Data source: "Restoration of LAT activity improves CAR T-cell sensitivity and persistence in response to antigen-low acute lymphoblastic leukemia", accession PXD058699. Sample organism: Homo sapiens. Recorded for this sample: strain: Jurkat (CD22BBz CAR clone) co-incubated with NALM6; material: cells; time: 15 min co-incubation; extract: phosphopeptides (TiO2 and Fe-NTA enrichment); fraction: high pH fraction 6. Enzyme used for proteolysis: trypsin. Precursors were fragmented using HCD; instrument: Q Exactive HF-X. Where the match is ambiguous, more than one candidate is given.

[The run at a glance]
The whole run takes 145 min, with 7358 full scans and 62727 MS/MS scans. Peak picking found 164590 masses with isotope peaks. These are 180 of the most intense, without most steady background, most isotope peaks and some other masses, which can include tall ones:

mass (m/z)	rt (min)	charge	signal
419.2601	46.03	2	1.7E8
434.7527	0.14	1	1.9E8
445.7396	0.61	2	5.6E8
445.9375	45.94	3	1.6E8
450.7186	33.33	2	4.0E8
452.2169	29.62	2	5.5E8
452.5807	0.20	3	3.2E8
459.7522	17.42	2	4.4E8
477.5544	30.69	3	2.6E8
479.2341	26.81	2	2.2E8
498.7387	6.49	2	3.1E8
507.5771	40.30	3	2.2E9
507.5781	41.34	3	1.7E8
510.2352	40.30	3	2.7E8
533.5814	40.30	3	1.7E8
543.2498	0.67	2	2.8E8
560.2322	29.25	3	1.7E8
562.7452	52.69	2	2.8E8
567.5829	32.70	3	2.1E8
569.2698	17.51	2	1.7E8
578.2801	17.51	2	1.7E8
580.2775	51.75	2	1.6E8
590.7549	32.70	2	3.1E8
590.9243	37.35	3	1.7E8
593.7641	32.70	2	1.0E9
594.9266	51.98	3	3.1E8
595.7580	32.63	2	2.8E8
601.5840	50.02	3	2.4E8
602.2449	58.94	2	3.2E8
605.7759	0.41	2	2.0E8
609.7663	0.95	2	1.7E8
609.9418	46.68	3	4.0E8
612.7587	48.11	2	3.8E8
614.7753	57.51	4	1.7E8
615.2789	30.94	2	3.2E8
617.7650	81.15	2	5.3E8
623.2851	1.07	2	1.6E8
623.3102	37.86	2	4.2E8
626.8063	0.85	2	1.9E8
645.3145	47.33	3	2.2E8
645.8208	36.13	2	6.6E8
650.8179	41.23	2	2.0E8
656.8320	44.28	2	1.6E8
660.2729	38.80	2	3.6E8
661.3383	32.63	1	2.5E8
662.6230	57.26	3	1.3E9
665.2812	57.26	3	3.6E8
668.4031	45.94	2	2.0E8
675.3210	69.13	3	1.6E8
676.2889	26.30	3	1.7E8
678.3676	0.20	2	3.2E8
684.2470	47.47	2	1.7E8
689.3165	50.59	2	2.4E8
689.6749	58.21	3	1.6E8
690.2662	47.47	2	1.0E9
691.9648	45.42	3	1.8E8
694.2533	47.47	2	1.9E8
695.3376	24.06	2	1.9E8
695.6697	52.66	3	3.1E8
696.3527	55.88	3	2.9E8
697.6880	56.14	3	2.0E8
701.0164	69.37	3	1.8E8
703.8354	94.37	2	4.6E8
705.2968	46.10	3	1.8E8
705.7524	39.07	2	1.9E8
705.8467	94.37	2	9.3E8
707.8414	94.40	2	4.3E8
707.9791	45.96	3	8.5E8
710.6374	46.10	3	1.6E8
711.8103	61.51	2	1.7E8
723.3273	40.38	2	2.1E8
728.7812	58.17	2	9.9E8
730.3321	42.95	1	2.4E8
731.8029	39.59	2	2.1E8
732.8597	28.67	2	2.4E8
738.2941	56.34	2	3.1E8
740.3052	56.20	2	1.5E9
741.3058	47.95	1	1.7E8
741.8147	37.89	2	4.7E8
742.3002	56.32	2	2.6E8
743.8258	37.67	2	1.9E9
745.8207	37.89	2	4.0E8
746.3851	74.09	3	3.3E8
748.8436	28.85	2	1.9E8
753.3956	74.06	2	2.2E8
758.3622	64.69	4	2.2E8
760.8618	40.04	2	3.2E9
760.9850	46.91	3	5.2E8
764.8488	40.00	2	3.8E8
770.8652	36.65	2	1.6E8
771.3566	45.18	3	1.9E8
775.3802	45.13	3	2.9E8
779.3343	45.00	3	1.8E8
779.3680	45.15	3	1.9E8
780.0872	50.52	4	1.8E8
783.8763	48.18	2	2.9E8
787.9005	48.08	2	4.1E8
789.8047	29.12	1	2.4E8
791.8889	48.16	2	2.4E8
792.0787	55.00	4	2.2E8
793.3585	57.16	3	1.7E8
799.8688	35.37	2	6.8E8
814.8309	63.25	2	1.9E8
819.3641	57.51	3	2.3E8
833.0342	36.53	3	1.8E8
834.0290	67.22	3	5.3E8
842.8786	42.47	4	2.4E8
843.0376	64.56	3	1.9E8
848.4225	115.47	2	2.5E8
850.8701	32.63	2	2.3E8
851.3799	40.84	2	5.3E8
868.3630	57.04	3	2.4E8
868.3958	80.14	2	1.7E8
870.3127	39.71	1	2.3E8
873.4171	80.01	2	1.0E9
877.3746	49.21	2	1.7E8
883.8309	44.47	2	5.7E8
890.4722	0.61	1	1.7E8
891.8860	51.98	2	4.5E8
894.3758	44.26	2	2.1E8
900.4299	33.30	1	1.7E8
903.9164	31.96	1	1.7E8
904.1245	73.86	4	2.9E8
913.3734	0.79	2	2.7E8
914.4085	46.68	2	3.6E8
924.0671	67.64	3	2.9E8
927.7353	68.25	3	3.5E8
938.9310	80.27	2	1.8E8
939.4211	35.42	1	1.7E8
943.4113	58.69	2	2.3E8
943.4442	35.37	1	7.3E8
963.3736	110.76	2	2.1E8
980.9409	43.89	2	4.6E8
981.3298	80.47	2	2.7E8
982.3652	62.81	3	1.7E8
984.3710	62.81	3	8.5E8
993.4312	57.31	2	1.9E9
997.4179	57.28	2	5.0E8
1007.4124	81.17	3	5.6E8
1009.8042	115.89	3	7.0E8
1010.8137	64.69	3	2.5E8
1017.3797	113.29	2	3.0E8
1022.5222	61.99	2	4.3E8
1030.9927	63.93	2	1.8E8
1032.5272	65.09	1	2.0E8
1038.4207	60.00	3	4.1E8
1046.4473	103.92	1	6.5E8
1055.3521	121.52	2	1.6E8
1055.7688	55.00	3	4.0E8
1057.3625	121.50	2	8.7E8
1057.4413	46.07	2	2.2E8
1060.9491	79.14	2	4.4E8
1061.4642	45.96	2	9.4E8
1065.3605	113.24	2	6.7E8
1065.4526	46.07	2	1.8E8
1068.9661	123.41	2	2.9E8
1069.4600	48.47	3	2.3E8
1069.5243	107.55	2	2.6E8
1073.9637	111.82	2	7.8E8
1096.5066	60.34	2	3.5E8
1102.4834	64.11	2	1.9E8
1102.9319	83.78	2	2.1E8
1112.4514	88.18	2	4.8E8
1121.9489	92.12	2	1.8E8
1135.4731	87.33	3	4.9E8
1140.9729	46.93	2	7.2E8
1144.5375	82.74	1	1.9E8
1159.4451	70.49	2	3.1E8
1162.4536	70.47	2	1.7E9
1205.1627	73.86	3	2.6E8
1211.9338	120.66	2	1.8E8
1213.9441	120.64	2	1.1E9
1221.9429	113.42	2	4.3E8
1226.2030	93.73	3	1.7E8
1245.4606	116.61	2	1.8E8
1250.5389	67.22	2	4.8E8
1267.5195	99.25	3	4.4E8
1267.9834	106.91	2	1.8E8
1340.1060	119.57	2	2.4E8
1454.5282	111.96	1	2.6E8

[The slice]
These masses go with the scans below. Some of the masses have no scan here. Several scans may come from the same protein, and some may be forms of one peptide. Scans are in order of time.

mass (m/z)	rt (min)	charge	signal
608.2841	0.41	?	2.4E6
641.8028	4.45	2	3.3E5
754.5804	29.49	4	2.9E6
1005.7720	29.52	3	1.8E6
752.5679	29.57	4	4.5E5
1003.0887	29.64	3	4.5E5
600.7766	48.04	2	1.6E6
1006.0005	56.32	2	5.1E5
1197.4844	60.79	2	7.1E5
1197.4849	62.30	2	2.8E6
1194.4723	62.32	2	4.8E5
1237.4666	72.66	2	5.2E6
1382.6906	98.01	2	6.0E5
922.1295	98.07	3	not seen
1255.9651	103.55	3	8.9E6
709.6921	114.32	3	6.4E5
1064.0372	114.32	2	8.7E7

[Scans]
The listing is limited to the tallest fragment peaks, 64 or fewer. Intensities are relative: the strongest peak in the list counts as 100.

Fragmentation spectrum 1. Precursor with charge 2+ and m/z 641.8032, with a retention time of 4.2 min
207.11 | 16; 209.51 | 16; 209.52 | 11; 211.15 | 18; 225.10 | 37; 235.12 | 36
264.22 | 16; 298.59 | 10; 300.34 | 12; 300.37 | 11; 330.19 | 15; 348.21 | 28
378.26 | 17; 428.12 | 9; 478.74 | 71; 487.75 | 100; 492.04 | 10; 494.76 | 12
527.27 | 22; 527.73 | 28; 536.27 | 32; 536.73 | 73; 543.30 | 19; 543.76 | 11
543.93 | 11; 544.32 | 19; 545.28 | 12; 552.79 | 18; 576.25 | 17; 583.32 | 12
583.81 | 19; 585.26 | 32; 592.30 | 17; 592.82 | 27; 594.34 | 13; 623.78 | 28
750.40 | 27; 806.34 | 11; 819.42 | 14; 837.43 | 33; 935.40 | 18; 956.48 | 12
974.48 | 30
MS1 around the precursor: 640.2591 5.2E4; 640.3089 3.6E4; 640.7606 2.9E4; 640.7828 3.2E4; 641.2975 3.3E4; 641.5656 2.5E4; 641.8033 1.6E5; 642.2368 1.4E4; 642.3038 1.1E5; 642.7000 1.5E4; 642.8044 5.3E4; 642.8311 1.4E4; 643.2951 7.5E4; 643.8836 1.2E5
Sequence: LPHSSS(+79.97)SENIK(+4.03) [0.55]; or LPHSS(+79.97)SSENIK(+4.03) [0.25]; or LPHS(+79.97)SSSENIK(+4.03) [0.10]; or LPHSSSS(+79.97)ENIK(+4.03) [0.05]
Positional isomers that this scan does not fully resolve.
Source protein: Protein phosphatase Slingshot homolog 2 (SSH2, Q76I76)
Annotation, assuming the first: 264.22 y2+, 378.26 y3+, 594.34 y5+, 935.40 y8+, 536.73 y9++, 585.26 y10++, 211.15 b2+, 348.21 b3+, 750.40 y7-H3PO4+, 837.43 y8-H3PO4+, 974.48 y9-H3PO4+, 487.75 y9-H3PO4++, 527.73 y9-H2O++, 536.27 y10-H3PO4++, 576.25 y10-H2O++, 330.19 b3-H2O+, 592.82 precursor-H3PO4++, 225.10 internal-HS, 235.12 internal-PH

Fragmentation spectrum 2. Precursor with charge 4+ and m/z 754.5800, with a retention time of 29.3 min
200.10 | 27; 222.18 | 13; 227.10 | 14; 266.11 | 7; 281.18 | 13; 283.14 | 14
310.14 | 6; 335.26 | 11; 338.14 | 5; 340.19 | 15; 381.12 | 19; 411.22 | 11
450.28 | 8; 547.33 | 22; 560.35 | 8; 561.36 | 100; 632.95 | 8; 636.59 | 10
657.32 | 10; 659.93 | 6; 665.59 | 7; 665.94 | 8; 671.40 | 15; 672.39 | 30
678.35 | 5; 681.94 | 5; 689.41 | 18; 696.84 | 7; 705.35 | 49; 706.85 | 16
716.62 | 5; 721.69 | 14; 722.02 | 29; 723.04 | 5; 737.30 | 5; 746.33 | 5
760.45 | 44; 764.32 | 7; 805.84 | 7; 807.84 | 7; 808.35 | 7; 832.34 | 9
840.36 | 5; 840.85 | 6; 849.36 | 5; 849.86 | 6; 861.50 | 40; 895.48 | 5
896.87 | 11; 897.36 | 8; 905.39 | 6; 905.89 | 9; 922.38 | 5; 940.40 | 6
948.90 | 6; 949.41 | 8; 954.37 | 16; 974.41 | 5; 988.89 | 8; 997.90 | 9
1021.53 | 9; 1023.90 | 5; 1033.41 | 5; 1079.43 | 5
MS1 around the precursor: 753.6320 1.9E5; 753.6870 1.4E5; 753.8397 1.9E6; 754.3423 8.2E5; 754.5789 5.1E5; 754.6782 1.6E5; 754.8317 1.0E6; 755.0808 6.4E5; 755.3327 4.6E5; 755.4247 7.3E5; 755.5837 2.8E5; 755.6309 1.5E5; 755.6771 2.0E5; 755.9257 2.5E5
Sequence: AQT(+79.97)PENK(+4.03)PGHM(+15.99)EQDEDSC(+57.02)TAQPELAK(+4.03) [0.90]
Source protein: Protein phosphatase Slingshot homolog 2 (SSH2, Q76I76)
Annotation: 222.18 y2+, 335.26 y3+, 561.36 y5+, 281.18 y5++, 689.41 y6+, 760.45 y7+, 861.50 y8+, 1021.53 y9+, 200.10 b2+, 381.12 b3+, 832.34 b14++, 896.87 b15++, 954.37 b16++, 636.59 b16+++, 997.90 b17++, 671.40 y6-H2O+, 672.39 y6-NH3+, 283.14 b3-H3PO4+, 905.39 b16-H3PO4++, 948.90 b17-H3PO4++, 988.89 b17-H2O++, 227.10 internal-PE, 340.19 internal-PEL, 411.22 internal-PELA, 905.89 b16-H3PO4++ M+1

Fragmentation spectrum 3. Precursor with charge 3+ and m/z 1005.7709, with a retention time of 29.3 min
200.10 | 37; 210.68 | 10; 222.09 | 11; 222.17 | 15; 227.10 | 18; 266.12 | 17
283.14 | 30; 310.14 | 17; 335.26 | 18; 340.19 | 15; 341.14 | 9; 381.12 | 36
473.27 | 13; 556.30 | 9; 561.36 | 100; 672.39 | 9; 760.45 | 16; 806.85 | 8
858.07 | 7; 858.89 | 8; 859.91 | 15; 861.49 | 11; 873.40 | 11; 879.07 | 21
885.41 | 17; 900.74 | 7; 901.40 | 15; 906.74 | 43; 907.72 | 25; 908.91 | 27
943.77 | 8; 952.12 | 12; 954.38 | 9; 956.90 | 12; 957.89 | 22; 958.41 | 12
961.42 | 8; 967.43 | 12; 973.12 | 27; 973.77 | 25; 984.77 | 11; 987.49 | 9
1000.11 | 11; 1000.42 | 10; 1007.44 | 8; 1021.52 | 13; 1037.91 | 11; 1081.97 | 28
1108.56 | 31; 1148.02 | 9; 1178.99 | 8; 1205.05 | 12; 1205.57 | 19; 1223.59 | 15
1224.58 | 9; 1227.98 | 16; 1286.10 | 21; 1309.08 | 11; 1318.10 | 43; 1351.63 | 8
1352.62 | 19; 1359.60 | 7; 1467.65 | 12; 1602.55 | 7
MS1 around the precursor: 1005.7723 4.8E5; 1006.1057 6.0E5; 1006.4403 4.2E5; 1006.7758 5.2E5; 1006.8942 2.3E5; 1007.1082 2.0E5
The same neutral mass as scan 2, in a different charge state and at about the same time. Recurring here: that scan's b3+, b16++, y2+, y3+, y5+, y7+, y8+ and y9+.
Sequence: AQT(+79.97)PENK(+4.03)PGHM(+15.99)EQDEDSC(+57.02)TAQPELAK(+4.03) [0.99]
Source protein: Protein phosphatase Slingshot homolog 2 (SSH2, Q76I76)
Annotation: 222.17 y2+, 335.26 y3+, 561.36 y5+, 760.45 y7+, 861.49 y8+, 1021.52 y9+, 1108.56 y10+, 1223.59 y11+, 1352.62 y12+, 1467.65 y13+, 1081.97 y19++, 1148.02 y20++, 1205.05 y21++, 1318.10 y23++, 200.10 b2+, 381.12 b3+, 1007.44 b9+, 954.38 b16++, 1227.98 b21++, 672.39 y6-NH3+, 1205.57 y11-H2O+, 1286.10 y23-CH4SO++, 1309.08 y23-H2O++, 1359.60 y24-H3PO4++, 283.14 b3-H3PO4+, 1178.99 b21-H3PO4++, 973.12 precursor-H3PO4+++, 1000.11 precursor-NH3+++, 227.10 internal-PE, 340.19 internal-PEL, 341.14 internal-PEN, 473.27 internal-PENK(+4.03)

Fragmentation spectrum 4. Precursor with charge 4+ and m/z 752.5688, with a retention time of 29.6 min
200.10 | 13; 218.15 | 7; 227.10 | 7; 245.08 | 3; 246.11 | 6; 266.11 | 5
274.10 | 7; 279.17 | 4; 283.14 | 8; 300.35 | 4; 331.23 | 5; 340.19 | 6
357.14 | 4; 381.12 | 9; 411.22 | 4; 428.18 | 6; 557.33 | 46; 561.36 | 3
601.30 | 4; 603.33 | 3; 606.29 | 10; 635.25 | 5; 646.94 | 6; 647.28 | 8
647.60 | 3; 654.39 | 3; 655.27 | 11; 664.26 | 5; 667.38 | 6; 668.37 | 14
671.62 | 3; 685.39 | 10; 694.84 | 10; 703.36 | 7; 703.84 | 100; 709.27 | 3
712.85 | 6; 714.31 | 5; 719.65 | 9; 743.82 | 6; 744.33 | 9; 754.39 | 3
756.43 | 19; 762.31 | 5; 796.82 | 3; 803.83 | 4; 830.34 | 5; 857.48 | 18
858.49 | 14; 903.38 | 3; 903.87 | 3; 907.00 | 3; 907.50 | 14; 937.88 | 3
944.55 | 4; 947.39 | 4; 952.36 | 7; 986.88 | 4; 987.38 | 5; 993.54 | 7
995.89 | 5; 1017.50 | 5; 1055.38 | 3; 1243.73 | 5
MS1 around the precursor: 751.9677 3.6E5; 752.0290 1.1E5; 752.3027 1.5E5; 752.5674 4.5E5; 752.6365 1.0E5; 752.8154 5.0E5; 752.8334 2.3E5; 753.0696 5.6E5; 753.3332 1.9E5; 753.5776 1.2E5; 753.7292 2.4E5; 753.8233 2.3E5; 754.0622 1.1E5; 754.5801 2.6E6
Sequence: AQT(+79.97)PENKPGHM(+15.99)EQDEDSC(+57.02)TAQPELAK [0.90]
Source protein: Protein phosphatase Slingshot homolog 2 (SSH2, Q76I76)
Annotation: 218.15 y2+, 331.23 y3+, 557.33 y5+, 279.17 y5++, 685.39 y6+, 756.43 y7+, 857.48 y8+, 1017.50 y9+, 200.10 b2+, 381.12 b3+, 830.34 b14++, 952.36 b16++, 635.25 b16+++, 995.89 b17++, 664.26 b17+++, 667.38 y6-H2O+, 668.37 y6-NH3+, 283.14 b3-H3PO4+, 903.38 b16-H3PO4++, 986.88 b17-H2O++, 987.38 b17-NH3++, 340.19 internal-PEL, 411.22 internal-PELA

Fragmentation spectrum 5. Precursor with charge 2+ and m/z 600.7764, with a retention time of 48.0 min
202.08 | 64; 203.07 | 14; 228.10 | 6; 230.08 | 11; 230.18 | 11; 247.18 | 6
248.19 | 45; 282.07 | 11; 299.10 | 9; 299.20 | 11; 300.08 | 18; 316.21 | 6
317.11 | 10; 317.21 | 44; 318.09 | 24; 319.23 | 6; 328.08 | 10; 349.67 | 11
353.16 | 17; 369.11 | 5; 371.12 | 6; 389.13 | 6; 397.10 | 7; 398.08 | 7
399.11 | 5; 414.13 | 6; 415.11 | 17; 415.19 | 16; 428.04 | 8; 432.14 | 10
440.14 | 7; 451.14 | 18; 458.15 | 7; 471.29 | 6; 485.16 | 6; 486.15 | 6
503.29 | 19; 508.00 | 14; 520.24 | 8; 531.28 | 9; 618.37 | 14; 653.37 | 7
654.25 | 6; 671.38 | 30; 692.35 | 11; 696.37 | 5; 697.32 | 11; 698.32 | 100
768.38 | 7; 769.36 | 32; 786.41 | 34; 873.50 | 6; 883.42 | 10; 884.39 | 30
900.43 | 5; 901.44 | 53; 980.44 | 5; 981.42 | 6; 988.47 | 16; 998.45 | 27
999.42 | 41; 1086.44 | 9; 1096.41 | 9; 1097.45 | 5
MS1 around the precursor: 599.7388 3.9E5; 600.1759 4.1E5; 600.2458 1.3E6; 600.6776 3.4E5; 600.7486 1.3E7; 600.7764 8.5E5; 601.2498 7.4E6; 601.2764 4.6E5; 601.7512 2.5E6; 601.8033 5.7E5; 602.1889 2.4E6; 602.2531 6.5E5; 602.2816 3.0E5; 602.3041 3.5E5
Sequence: NDSS(+79.97)VADLAPK(+4.03) [0.65]; or other [0.35]
Source protein: Protein phosphatase Slingshot homolog 2 (SSH2, Q76I76), if the peptide is right
Annotation: 248.19 y2+, 319.23 y3+, 618.37 y6+, 230.08 b2+, 317.11 b3+, 230.18 y2-H2O+, 873.50 y9-H3PO4+, 299.10 b3-H2O+, 300.08 b3-NH3+, 202.08 a2+

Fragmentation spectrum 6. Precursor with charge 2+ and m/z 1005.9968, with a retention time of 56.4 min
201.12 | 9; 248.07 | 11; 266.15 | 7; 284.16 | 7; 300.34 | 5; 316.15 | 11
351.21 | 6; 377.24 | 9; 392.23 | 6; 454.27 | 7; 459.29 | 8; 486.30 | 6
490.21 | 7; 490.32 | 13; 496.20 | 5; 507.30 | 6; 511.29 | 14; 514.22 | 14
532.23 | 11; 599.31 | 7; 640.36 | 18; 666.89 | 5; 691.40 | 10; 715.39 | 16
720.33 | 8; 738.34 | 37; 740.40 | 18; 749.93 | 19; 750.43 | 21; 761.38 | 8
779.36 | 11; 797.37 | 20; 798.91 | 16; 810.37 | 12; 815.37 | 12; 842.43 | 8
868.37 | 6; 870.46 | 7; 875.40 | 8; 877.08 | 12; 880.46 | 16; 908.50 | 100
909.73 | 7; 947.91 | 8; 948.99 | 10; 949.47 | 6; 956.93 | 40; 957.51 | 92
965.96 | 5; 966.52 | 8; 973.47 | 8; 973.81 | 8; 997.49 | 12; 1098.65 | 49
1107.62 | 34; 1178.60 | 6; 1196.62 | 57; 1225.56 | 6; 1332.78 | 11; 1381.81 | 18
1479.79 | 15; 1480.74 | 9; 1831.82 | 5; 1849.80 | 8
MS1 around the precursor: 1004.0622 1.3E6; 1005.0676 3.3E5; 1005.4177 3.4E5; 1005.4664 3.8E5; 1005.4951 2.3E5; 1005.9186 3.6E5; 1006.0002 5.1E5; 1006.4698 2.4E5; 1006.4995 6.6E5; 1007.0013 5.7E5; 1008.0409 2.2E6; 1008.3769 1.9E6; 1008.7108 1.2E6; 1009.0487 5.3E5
Sequence: SLDSEPSVPSAAK(+4.03)PPS(+79.97)PEK(+4.03) [0.90]
Source protein: Pogo transposable element with ZNF domain (POGZ, Q7Z3K3)
Annotation: 377.24 y3+, 738.34 y6+, 870.46 y7+, 1196.62 y11+, 1479.79 y14+, 740.40 y14++, 201.12 b2+, 316.15 b3+, 532.23 b5+, 815.37 b8+, 640.36 y6-H3PO4+, 720.33 y6-H2O+, 1098.65 y11-H3PO4+, 1178.60 y11-H2O+, 1381.81 y14-H3PO4+, 691.40 y14-H3PO4++, 514.22 b5-H2O+, 797.37 b8-H2O+, 997.49 precursor-NH3++, 266.15 internal-PSV-H2O, 284.16 internal-PSV, 459.29 internal-PSAAK(+4.03)

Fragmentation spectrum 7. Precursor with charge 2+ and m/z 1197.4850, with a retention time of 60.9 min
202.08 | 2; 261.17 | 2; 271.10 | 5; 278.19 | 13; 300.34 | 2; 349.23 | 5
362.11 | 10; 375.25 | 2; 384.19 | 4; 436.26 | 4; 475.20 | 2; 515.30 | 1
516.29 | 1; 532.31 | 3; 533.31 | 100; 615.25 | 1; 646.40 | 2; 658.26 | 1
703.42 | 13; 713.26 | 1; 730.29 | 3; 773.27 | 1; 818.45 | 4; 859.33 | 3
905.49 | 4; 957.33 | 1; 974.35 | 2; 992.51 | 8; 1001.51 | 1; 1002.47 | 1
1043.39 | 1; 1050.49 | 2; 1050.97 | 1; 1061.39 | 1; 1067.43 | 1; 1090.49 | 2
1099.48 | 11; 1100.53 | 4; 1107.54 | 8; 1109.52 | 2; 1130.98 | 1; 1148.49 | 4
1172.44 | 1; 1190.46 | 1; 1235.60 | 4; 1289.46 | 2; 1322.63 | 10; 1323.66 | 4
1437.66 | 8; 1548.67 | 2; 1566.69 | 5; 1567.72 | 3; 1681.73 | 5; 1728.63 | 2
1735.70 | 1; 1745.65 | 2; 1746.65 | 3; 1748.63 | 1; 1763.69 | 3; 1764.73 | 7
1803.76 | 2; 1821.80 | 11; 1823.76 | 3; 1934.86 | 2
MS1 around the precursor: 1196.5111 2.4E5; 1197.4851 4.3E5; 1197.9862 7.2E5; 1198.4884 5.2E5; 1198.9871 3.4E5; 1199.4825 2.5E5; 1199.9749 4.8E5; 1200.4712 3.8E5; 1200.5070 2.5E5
Sequence: SNC(+57.02)LGT(+79.97)DEDSQDSSDGIPSAPR(+6.02) [0.99]
Source protein: Histone acetyltransferase KAT5 (KAT5, Q92993)
Annotation: 278.19 y2+, 349.23 y3+, 436.26 y4+, 533.31 y5+, 646.40 y6+, 703.42 y7+, 818.45 y8+, 905.49 y9+, 992.51 y10+, 1107.54 y11+, 1235.60 y12+, 1322.63 y13+, 1437.66 y14+, 1566.69 y15+, 1681.73 y16+, 202.08 b2+, 362.11 b3+, 475.20 b4+, 261.17 y2-NH3+, 515.30 y5-H2O+, 516.29 y5-NH3+, 1821.80 y18-H3PO4+, 1934.86 y19-H3PO4+, 615.25 b6-H3PO4+, 730.29 b7-H3PO4+, 859.33 b8-H3PO4+, 974.35 b9-H3PO4+, 1061.39 b10-H3PO4+, 1148.49 precursor-H3PO4++

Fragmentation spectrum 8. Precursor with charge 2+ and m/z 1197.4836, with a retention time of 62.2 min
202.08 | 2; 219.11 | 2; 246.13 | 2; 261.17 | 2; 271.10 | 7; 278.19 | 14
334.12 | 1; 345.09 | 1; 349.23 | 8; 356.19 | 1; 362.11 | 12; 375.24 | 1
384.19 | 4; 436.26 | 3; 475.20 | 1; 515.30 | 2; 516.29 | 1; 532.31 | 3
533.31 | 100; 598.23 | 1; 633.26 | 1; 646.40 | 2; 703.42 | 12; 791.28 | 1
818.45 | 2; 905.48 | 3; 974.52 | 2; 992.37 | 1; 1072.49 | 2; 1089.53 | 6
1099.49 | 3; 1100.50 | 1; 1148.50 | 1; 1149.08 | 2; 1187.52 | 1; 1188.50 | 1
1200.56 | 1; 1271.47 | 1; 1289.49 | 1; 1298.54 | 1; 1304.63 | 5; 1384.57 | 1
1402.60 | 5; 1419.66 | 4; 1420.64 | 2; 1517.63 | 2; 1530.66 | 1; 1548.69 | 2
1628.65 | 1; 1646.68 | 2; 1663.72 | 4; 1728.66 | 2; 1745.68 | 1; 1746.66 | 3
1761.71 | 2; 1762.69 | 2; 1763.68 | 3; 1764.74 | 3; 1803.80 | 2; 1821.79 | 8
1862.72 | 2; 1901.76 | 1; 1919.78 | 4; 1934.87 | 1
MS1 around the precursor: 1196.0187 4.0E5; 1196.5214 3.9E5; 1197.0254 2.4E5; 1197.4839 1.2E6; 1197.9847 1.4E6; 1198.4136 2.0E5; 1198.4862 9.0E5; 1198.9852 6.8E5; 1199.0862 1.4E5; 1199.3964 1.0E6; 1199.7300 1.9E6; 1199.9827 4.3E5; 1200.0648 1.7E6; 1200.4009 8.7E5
The same precursor as scan 7. A modification may sit on another residue here, which would move the fragments between the two sites. Recurring here: scan 7's y2+, y3+, y4+, y5+, y6+, y7+, y8+ and y9+.
Sequence: SNC(+57.02)LGTDEDSQDS(+79.97)SDGIPSAPR(+6.02) [0.95]
Source protein: Histone acetyltransferase KAT5 (KAT5, Q92993)
Annotation: 278.19 y2+, 349.23 y3+, 436.26 y4+, 533.31 y5+, 646.40 y6+, 703.42 y7+, 818.45 y8+, 905.48 y9+, 1072.49 y10+, 1187.52 y11+, 1402.60 y13+, 1517.63 y14+, 1646.68 y15+, 1761.71 y16+, 1862.72 y17+, 1919.78 y18+, 202.08 b2+, 362.11 b3+, 475.20 b4+, 633.26 b6+, 992.37 b9+, 261.17 y2-NH3+, 515.30 y5-H2O+, 516.29 y5-NH3+, 1089.53 y11-H3PO4+, 1298.54 y12-NH3+, 1304.63 y13-H3PO4+, 1384.57 y13-H2O+, 1419.66 y14-H3PO4+, 1548.69 y15-H3PO4+, 1628.65 y15-H2O+, 1663.72 y16-H3PO4+, 1764.74 y17-H3PO4+, 1821.79 y18-H3PO4+, 1901.76 y18-H2O+, 1934.87 y19-H3PO4+, 345.09 b3-NH3+, 1763.68 b17-H3PO4+, 334.12 a3+, 1148.50 precursor-H3PO4++

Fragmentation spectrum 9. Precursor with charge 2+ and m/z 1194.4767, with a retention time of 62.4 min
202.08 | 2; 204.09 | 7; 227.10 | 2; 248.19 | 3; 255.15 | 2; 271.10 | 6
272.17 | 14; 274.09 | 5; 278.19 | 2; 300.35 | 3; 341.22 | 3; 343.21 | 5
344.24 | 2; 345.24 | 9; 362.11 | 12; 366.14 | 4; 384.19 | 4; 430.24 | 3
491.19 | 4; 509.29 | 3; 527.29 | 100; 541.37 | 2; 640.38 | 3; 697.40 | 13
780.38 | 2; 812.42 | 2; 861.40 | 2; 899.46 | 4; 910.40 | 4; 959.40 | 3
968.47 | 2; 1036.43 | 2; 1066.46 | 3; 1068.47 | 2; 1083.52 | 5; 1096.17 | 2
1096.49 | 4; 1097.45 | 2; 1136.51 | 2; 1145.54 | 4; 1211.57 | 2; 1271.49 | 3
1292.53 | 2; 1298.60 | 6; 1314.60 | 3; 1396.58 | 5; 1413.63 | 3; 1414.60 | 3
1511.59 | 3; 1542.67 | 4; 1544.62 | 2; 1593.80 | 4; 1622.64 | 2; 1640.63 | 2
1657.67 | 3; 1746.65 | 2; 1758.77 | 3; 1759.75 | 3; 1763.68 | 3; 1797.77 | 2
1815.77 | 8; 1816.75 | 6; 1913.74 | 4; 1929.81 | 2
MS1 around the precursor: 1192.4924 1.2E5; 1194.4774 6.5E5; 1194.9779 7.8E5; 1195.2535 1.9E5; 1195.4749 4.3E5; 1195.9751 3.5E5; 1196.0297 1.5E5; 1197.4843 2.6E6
Compared with scan 8, this peptide measures about 6.01 Da lighter. Recurring here: that scan's b2+ and b3+. Moved by the same mass: scan 8's y2+ to 272.17, y3+ to 343.21, y4+ to 430.24, y5+ to 527.29, y6+ to 640.38.
Sequence: SNC(+57.02)LGTDEDSQDS(+79.97)SDGIPSAPR [0.95]
Source protein: Histone acetyltransferase KAT5 (KAT5, Q92993)
Annotation: 272.17 y2+, 343.21 y3+, 430.24 y4+, 527.29 y5+, 640.38 y6+, 697.40 y7+, 812.42 y8+, 899.46 y9+, 1066.46 y10+, 1396.58 y13+, 1511.59 y14+, 1640.63 y15+, 1913.74 y18+, 202.08 b2+, 362.11 b3+, 255.15 y2-NH3+, 509.29 y5-H2O+, 968.47 y10-H3PO4+, 1083.52 y11-H3PO4+, 1211.57 y12-H3PO4+, 1292.53 y12-NH3+, 1298.60 y13-H3PO4+, 1413.63 y14-H3PO4+, 1542.67 y15-H3PO4+, 1622.64 y15-H2O+, 1657.67 y16-H3PO4+, 1758.77 y17-H3PO4+, 1815.77 y18-H3PO4+, 1763.68 b17-H3PO4+

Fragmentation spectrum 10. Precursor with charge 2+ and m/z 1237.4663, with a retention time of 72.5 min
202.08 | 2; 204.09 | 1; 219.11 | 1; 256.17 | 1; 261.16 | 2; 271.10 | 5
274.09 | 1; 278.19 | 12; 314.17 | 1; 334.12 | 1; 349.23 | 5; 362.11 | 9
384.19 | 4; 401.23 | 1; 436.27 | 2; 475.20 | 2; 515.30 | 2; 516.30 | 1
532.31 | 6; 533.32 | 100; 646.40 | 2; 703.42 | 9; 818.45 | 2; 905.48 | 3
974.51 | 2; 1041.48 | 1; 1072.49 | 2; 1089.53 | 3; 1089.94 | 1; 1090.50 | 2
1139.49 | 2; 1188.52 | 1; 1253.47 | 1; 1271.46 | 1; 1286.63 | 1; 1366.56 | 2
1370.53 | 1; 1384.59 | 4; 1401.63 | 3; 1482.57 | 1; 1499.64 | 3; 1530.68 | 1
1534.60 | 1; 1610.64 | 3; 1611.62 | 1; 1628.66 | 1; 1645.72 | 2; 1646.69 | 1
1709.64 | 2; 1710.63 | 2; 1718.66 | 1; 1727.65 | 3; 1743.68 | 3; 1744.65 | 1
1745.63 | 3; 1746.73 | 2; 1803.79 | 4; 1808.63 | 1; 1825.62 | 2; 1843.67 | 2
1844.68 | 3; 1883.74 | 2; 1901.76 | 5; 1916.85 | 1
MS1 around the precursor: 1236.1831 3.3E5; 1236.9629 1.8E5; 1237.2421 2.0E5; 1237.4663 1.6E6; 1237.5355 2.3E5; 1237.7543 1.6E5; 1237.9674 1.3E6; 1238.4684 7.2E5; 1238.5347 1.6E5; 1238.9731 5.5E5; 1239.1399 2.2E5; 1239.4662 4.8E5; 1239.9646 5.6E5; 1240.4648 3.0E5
Compared with scan 7, the neutral mass is about 79.96 Da heavier. Shared peaks include scan 7's y2+, y3+, y4+, y5+, y6+, y7+, y8+ and y9+. Shifted by that mass: scan 7's y10+ to 1072.49.
Sequence: SNC(+57.02)LGTDEDS(+79.97)QDS(+79.97)SDGIPSAPR(+6.02) [0.95]
Source protein: Histone acetyltransferase KAT5 (KAT5, Q92993)
Annotation: 278.19 y2+, 349.23 y3+, 436.27 y4+, 533.32 y5+, 646.40 y6+, 703.42 y7+, 818.45 y8+, 905.48 y9+, 1072.49 y10+, 1482.57 y13+, 202.08 b2+, 362.11 b3+, 475.20 b4+, 261.16 y2-NH3+, 515.30 y5-H2O+, 974.51 y10-H3PO4+, 1089.53 y11-H3PO4+, 1384.59 y13-H3PO4+, 1628.66 y15-H3PO4+, 1743.68 y16-H3PO4+, 1901.76 y18-H3PO4+, 334.12 a3+

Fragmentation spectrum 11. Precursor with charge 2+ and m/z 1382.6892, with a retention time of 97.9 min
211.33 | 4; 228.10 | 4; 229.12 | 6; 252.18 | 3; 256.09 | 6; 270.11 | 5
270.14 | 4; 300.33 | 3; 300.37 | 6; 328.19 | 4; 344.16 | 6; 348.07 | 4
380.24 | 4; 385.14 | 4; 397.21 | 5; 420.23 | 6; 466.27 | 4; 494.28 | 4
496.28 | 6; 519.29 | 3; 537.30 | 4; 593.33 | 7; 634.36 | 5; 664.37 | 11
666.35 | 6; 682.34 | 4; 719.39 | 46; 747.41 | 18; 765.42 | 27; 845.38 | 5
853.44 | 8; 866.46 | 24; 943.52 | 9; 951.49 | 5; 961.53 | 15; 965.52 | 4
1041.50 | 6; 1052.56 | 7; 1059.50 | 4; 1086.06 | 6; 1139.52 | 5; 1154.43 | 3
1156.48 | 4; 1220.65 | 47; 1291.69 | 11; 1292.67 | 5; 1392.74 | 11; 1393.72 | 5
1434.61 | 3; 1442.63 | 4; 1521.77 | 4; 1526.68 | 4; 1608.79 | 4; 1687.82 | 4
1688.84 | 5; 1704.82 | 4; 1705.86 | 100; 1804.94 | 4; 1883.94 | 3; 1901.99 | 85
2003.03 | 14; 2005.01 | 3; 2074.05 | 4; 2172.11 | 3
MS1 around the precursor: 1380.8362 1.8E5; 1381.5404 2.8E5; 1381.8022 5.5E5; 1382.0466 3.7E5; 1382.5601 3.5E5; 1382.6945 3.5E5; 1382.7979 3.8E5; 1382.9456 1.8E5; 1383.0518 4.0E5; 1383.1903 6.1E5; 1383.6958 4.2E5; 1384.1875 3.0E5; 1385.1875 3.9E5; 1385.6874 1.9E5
Sequence: VEVVS(+79.97)PATPVPSETAPASVFPQNGAAR(+6.02) [0.98]
Source protein: Histone acetyltransferase KAT5 (KAT5, Q92993)
Annotation: 252.18 y2+, 380.24 y4+, 494.28 y5+, 719.39 y7+, 866.46 y8+, 965.52 y9+, 1052.56 y10+, 1220.65 y12+, 1291.69 y13+, 1392.74 y14+, 1521.77 y15+, 1608.79 y16+, 1705.86 y17+, 853.44 y17++, 1804.94 y18+, 1901.99 y19+, 951.49 y19++, 2003.03 y20+, 2074.05 y21+, 1086.06 y22++, 229.12 b2+, 328.19 b3+, 1059.50 b10+, 1688.84 y17-NH3+, 496.28 b5-H3PO4+, 593.33 b6-H3PO4+, 664.37 b7-H3PO4+, 765.42 b8-H3PO4+, 845.38 b8-H2O+, 961.53 b10-H3PO4+, 1041.50 b10-H2O+, 270.14 internal-PAT, 466.27 internal-PATPV

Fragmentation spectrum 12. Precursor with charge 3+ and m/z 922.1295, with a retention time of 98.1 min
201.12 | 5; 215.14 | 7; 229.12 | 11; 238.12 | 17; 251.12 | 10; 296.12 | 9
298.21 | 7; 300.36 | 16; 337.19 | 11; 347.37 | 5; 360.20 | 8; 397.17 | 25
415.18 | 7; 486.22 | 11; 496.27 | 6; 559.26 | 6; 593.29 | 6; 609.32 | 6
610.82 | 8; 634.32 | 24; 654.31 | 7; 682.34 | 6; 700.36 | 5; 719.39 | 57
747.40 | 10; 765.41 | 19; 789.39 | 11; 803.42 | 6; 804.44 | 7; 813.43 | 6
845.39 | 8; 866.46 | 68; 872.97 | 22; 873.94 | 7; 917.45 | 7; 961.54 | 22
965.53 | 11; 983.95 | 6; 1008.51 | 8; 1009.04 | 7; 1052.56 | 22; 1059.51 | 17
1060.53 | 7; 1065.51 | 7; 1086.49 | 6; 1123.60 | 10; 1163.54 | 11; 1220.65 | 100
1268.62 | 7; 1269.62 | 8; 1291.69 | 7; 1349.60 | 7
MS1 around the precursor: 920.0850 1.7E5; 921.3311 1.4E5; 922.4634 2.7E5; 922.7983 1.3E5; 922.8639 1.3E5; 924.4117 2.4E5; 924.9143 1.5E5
Same neutral mass as scan 11, at another charge and at about the same time. The peaks in common include that scan's b2+, b10+, y7+, y8+, y9+, y10+, y12+ and y13+.
Sequence: VEVVS(+79.97)PATPVPSETAPASVFPQNGAAR(+6.02) [0.80]; or VEVVSPAT(+79.97)PVPSETAPASVFPQNGAAR(+6.02) [0.10]
Positional isomers that this scan does not fully resolve.
Source protein: Histone acetyltransferase KAT5 (KAT5, Q92993)
Annotation, assuming the first: 719.39 y7+, 360.20 y7++, 866.46 y8+, 965.53 y9+, 1052.56 y10+, 1123.60 y11+, 1220.65 y12+, 610.82 y12++, 1291.69 y13+, 1268.62 y25++, 229.12 b2+, 1059.51 b10+, 496.27 b5-H3PO4+, 765.41 b8-H3PO4+, 845.39 b8-H2O+, 961.54 b10-H3PO4+, 201.12 a2+, 415.18 internal-PSET

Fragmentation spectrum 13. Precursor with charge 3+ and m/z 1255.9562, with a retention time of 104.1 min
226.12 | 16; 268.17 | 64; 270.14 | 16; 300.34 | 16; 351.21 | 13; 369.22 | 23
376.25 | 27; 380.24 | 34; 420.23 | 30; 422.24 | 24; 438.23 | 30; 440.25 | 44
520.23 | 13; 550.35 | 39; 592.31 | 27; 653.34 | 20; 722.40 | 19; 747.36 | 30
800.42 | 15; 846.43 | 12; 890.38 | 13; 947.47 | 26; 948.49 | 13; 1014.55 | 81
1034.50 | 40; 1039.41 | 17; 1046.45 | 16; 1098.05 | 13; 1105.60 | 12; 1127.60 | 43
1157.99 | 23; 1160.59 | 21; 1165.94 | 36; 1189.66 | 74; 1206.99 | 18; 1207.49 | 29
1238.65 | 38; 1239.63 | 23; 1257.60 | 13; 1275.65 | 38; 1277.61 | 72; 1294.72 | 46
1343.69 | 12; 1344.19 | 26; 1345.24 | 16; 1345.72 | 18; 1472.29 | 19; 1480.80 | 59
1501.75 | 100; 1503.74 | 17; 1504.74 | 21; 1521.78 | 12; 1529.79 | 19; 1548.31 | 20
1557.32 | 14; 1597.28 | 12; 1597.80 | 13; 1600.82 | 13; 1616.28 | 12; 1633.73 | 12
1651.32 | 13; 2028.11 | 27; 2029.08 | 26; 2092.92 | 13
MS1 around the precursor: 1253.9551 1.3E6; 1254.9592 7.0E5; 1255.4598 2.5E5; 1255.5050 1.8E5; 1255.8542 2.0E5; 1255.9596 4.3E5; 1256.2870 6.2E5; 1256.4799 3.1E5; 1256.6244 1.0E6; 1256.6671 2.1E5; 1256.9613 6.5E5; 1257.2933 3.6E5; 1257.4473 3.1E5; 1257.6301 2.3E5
Sequence: TAPVAST(+79.97)PSSTPIPALS(+79.97)PPTK(+4.03)VPEPNENVGDAVQTK(+4.03) [0.80]; or other [0.20]
Source protein: Pogo transposable element with ZNF domain (POGZ, Q7Z3K3), if the peptide is right
Annotation: 380.24 y3+, 550.35 y5+, 722.40 y7+, 1275.65 y12+, 1501.75 y14+, 1600.82 y15+, 2028.11 y19+, 1014.55 y19++, 1098.05 y20++, 1238.65 y23++, 1343.69 y25++, 1529.79 y29++, 270.14 b3+, 369.22 b4+, 440.25 b5+, 1160.59 y11-H2O+, 1105.60 y21-H3PO4++, 1189.66 y23-H3PO4++, 1294.72 y25-H3PO4++, 1345.24 y26-H3PO4++, 1480.80 y29-H3PO4++, 351.21 b4-H2O+, 422.24 b5-H2O+, 268.17 internal-APV, 1344.19 y25++ M+1

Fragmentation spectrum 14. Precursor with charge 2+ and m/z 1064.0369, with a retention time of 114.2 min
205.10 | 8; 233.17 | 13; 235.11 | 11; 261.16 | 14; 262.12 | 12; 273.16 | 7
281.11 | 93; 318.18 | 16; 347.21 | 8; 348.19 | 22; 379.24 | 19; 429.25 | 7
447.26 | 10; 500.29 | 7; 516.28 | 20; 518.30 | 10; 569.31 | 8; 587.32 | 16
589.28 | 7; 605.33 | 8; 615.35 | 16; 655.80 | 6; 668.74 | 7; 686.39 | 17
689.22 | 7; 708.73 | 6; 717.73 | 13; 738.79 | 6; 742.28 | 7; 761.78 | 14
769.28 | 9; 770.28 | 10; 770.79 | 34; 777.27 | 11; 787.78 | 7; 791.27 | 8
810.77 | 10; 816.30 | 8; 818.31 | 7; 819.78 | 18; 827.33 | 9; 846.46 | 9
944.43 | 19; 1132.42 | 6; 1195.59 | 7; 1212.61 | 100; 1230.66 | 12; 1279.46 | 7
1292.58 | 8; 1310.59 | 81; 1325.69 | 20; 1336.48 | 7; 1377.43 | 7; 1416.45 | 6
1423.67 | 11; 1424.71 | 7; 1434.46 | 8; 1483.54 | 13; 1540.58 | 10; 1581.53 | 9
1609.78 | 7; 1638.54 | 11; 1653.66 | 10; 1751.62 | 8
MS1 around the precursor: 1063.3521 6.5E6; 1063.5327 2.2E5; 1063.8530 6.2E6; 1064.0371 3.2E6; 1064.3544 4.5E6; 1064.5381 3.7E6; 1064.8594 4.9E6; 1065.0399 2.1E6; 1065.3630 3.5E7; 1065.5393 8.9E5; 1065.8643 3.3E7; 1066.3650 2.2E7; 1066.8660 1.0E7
Sequence: SFLVASVLPGPDGNINS(+79.97)PTR(+6.02) [0.90]
Source protein: Pogo transposable element with ZNF domain (POGZ, Q7Z3K3)
Annotation: 379.24 y3+, 944.43 y8+, 1310.59 y12+, 655.80 y12++, 1423.67 y13+, 1609.78 y15+, 235.11 b2+, 348.19 b3+, 447.26 b4+, 518.30 b5+, 605.33 b6+, 846.46 y8-H3PO4+, 1212.61 y12-H3PO4+, 1292.58 y12-H2O+, 1325.69 y13-H3PO4+, 429.25 b4-H2O+, 500.29 b5-H2O+, 587.32 b6-H2O+, 686.39 b7-H2O+, 233.17 internal-FL-CO, 261.16 internal-FL

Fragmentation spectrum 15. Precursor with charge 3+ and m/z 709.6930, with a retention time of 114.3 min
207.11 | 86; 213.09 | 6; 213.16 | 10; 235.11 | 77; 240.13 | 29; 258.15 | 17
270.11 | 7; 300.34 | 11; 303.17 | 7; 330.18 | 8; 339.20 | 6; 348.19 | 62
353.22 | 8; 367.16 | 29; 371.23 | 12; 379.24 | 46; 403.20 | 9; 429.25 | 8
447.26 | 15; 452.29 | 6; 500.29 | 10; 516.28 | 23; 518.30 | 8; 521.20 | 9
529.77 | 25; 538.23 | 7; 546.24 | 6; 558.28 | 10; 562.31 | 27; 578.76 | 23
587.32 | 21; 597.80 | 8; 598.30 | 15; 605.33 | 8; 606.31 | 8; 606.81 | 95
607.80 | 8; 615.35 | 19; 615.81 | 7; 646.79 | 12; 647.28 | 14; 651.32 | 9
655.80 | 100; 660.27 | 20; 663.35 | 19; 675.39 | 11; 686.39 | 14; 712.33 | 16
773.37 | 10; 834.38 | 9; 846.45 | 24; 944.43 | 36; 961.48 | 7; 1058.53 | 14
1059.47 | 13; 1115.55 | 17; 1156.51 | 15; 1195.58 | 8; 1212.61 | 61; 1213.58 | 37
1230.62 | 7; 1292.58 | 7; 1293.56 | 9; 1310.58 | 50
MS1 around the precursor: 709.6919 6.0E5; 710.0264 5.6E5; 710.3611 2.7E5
The same neutral mass as scan 14, in a different charge state and at about the same time. Recurring here: scan 14's b3+, b4+, b5+, b6+, y3+, y8+, y12+ and y12++.
Sequence: SFLVASVLPGPDGNINS(+79.97)PTR(+6.02) [0.99]
Source protein: Pogo transposable element with ZNF domain (POGZ, Q7Z3K3)
Annotation: 379.24 y3+, 546.24 y4+, 660.27 y5+, 773.37 y6+, 944.43 y8+, 1059.47 y9+, 1156.51 y10+, 578.76 y10++, 1310.58 y12+, 655.80 y12++, 712.33 y13++, 235.11 b2+, 348.19 b3+, 447.26 b4+, 518.30 b5+, 605.33 b6+, 562.31 y5-H3PO4+, 675.39 y6-H3PO4+, 846.45 y8-H3PO4+, 961.48 y9-H3PO4+, 1058.53 y10-H3PO4+, 529.77 y10-H3PO4++, 1115.55 y11-H3PO4+, 558.28 y11-H3PO4++, 1212.61 y12-H3PO4+, 1292.58 y12-H2O+, 1293.56 y12-NH3+, 606.81 y12-H3PO4++, 646.79 y12-H2O++, 647.28 y12-NH3++, 663.35 y13-H3PO4++, 330.18 b3-H2O+, 429.25 b4-H2O+, 500.29 b5-H2O+, 587.32 b6-H2O+, 686.39 b7-H2O+, 207.11 a2+, 213.09 internal-PD, 213.16 internal-LV, 240.13 internal-VAS-H2O, 258.15 internal-VAS, 270.11 internal-GPD, 367.16 internal-PGPD, 371.23 internal-LVAS, 538.23 internal-PGPDGN

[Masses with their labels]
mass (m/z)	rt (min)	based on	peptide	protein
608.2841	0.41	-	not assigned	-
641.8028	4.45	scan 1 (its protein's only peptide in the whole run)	LPHSSS(+79.97)SENIK(+4.03) (site uncertain)	SSH2 (rests on one peptide)
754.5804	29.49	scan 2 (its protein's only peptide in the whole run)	AQT(+79.97)PENK(+4.03)PGHM(+15.99)EQDEDSC(+57.02)TAQPELAK(+4.03)	SSH2 (rests on one peptide)
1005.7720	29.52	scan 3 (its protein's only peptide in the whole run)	AQT(+79.97)PENK(+4.03)PGHM(+15.99)EQDEDSC(+57.02)TAQPELAK(+4.03)	SSH2 (rests on one peptide)
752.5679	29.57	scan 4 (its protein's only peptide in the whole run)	AQT(+79.97)PENKPGHM(+15.99)EQDEDSC(+57.02)TAQPELAK	SSH2 (rests on one peptide)
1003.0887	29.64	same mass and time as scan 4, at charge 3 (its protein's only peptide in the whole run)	AQT(+79.97)PENKPGHM(+15.99)EQDEDSC(+57.02)TAQPELAK	SSH2 (rests on one peptide)
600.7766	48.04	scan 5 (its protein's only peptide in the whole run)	NDSS(+79.97)VADLAPK(+4.03) (uncertain)	SSH2, if the peptide is right (rests on one peptide)
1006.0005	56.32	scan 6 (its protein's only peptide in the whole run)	SLDSEPSVPSAAK(+4.03)PPS(+79.97)PEK(+4.03)	POGZ (rests on one peptide)
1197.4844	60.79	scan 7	SNC(+57.02)LGT(+79.97)DEDSQDSSDGIPSAPR(+6.02)	KAT5
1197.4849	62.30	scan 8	SNC(+57.02)LGTDEDSQDS(+79.97)SDGIPSAPR(+6.02)	KAT5
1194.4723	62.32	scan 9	SNC(+57.02)LGTDEDSQDS(+79.97)SDGIPSAPR	KAT5
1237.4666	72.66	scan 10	SNC(+57.02)LGTDEDS(+79.97)QDS(+79.97)SDGIPSAPR(+6.02)	KAT5
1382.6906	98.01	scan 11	VEVVS(+79.97)PATPVPSETAPASVFPQNGAAR(+6.02)	KAT5
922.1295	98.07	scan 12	VEVVS(+79.97)PATPVPSETAPASVFPQNGAAR(+6.02) (site uncertain)	KAT5
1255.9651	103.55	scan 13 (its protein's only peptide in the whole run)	TAPVAST(+79.97)PSSTPIPALS(+79.97)PPTK(+4.03)VPEPNENVGDAVQTK(+4.03) (uncertain)	POGZ, if the peptide is right (rests on one peptide)
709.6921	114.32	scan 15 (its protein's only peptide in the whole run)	SFLVASVLPGPDGNINS(+79.97)PTR(+6.02)	POGZ (rests on one peptide)
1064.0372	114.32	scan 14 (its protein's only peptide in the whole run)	SFLVASVLPGPDGNINS(+79.97)PTR(+6.02)	POGZ (rests on one peptide)

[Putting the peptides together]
- Scans 1, 2, 3 and 4: 2 peptides of Protein phosphatase Slingshot homolog 2 (SSH2, Q76I76). These scans cover residues 793-818 and 1212-1222 of its 1423 residues. Scan 5 may belong here too.
- Scans 6, 14 and 15: 2 peptides of Pogo transposable element with ZNF domain (POGZ, Q7Z3K3). These scans cover residues 410-428 and 1322-1341 of its 1410 residues. Scan 13 may belong here too.
- Scans 7, 8, 9, 10, 11 and 12: 2 peptides of Histone acetyltransferase KAT5 (KAT5, Q92993). These scans cover residues 151-177 and 190-211 of its 513 residues.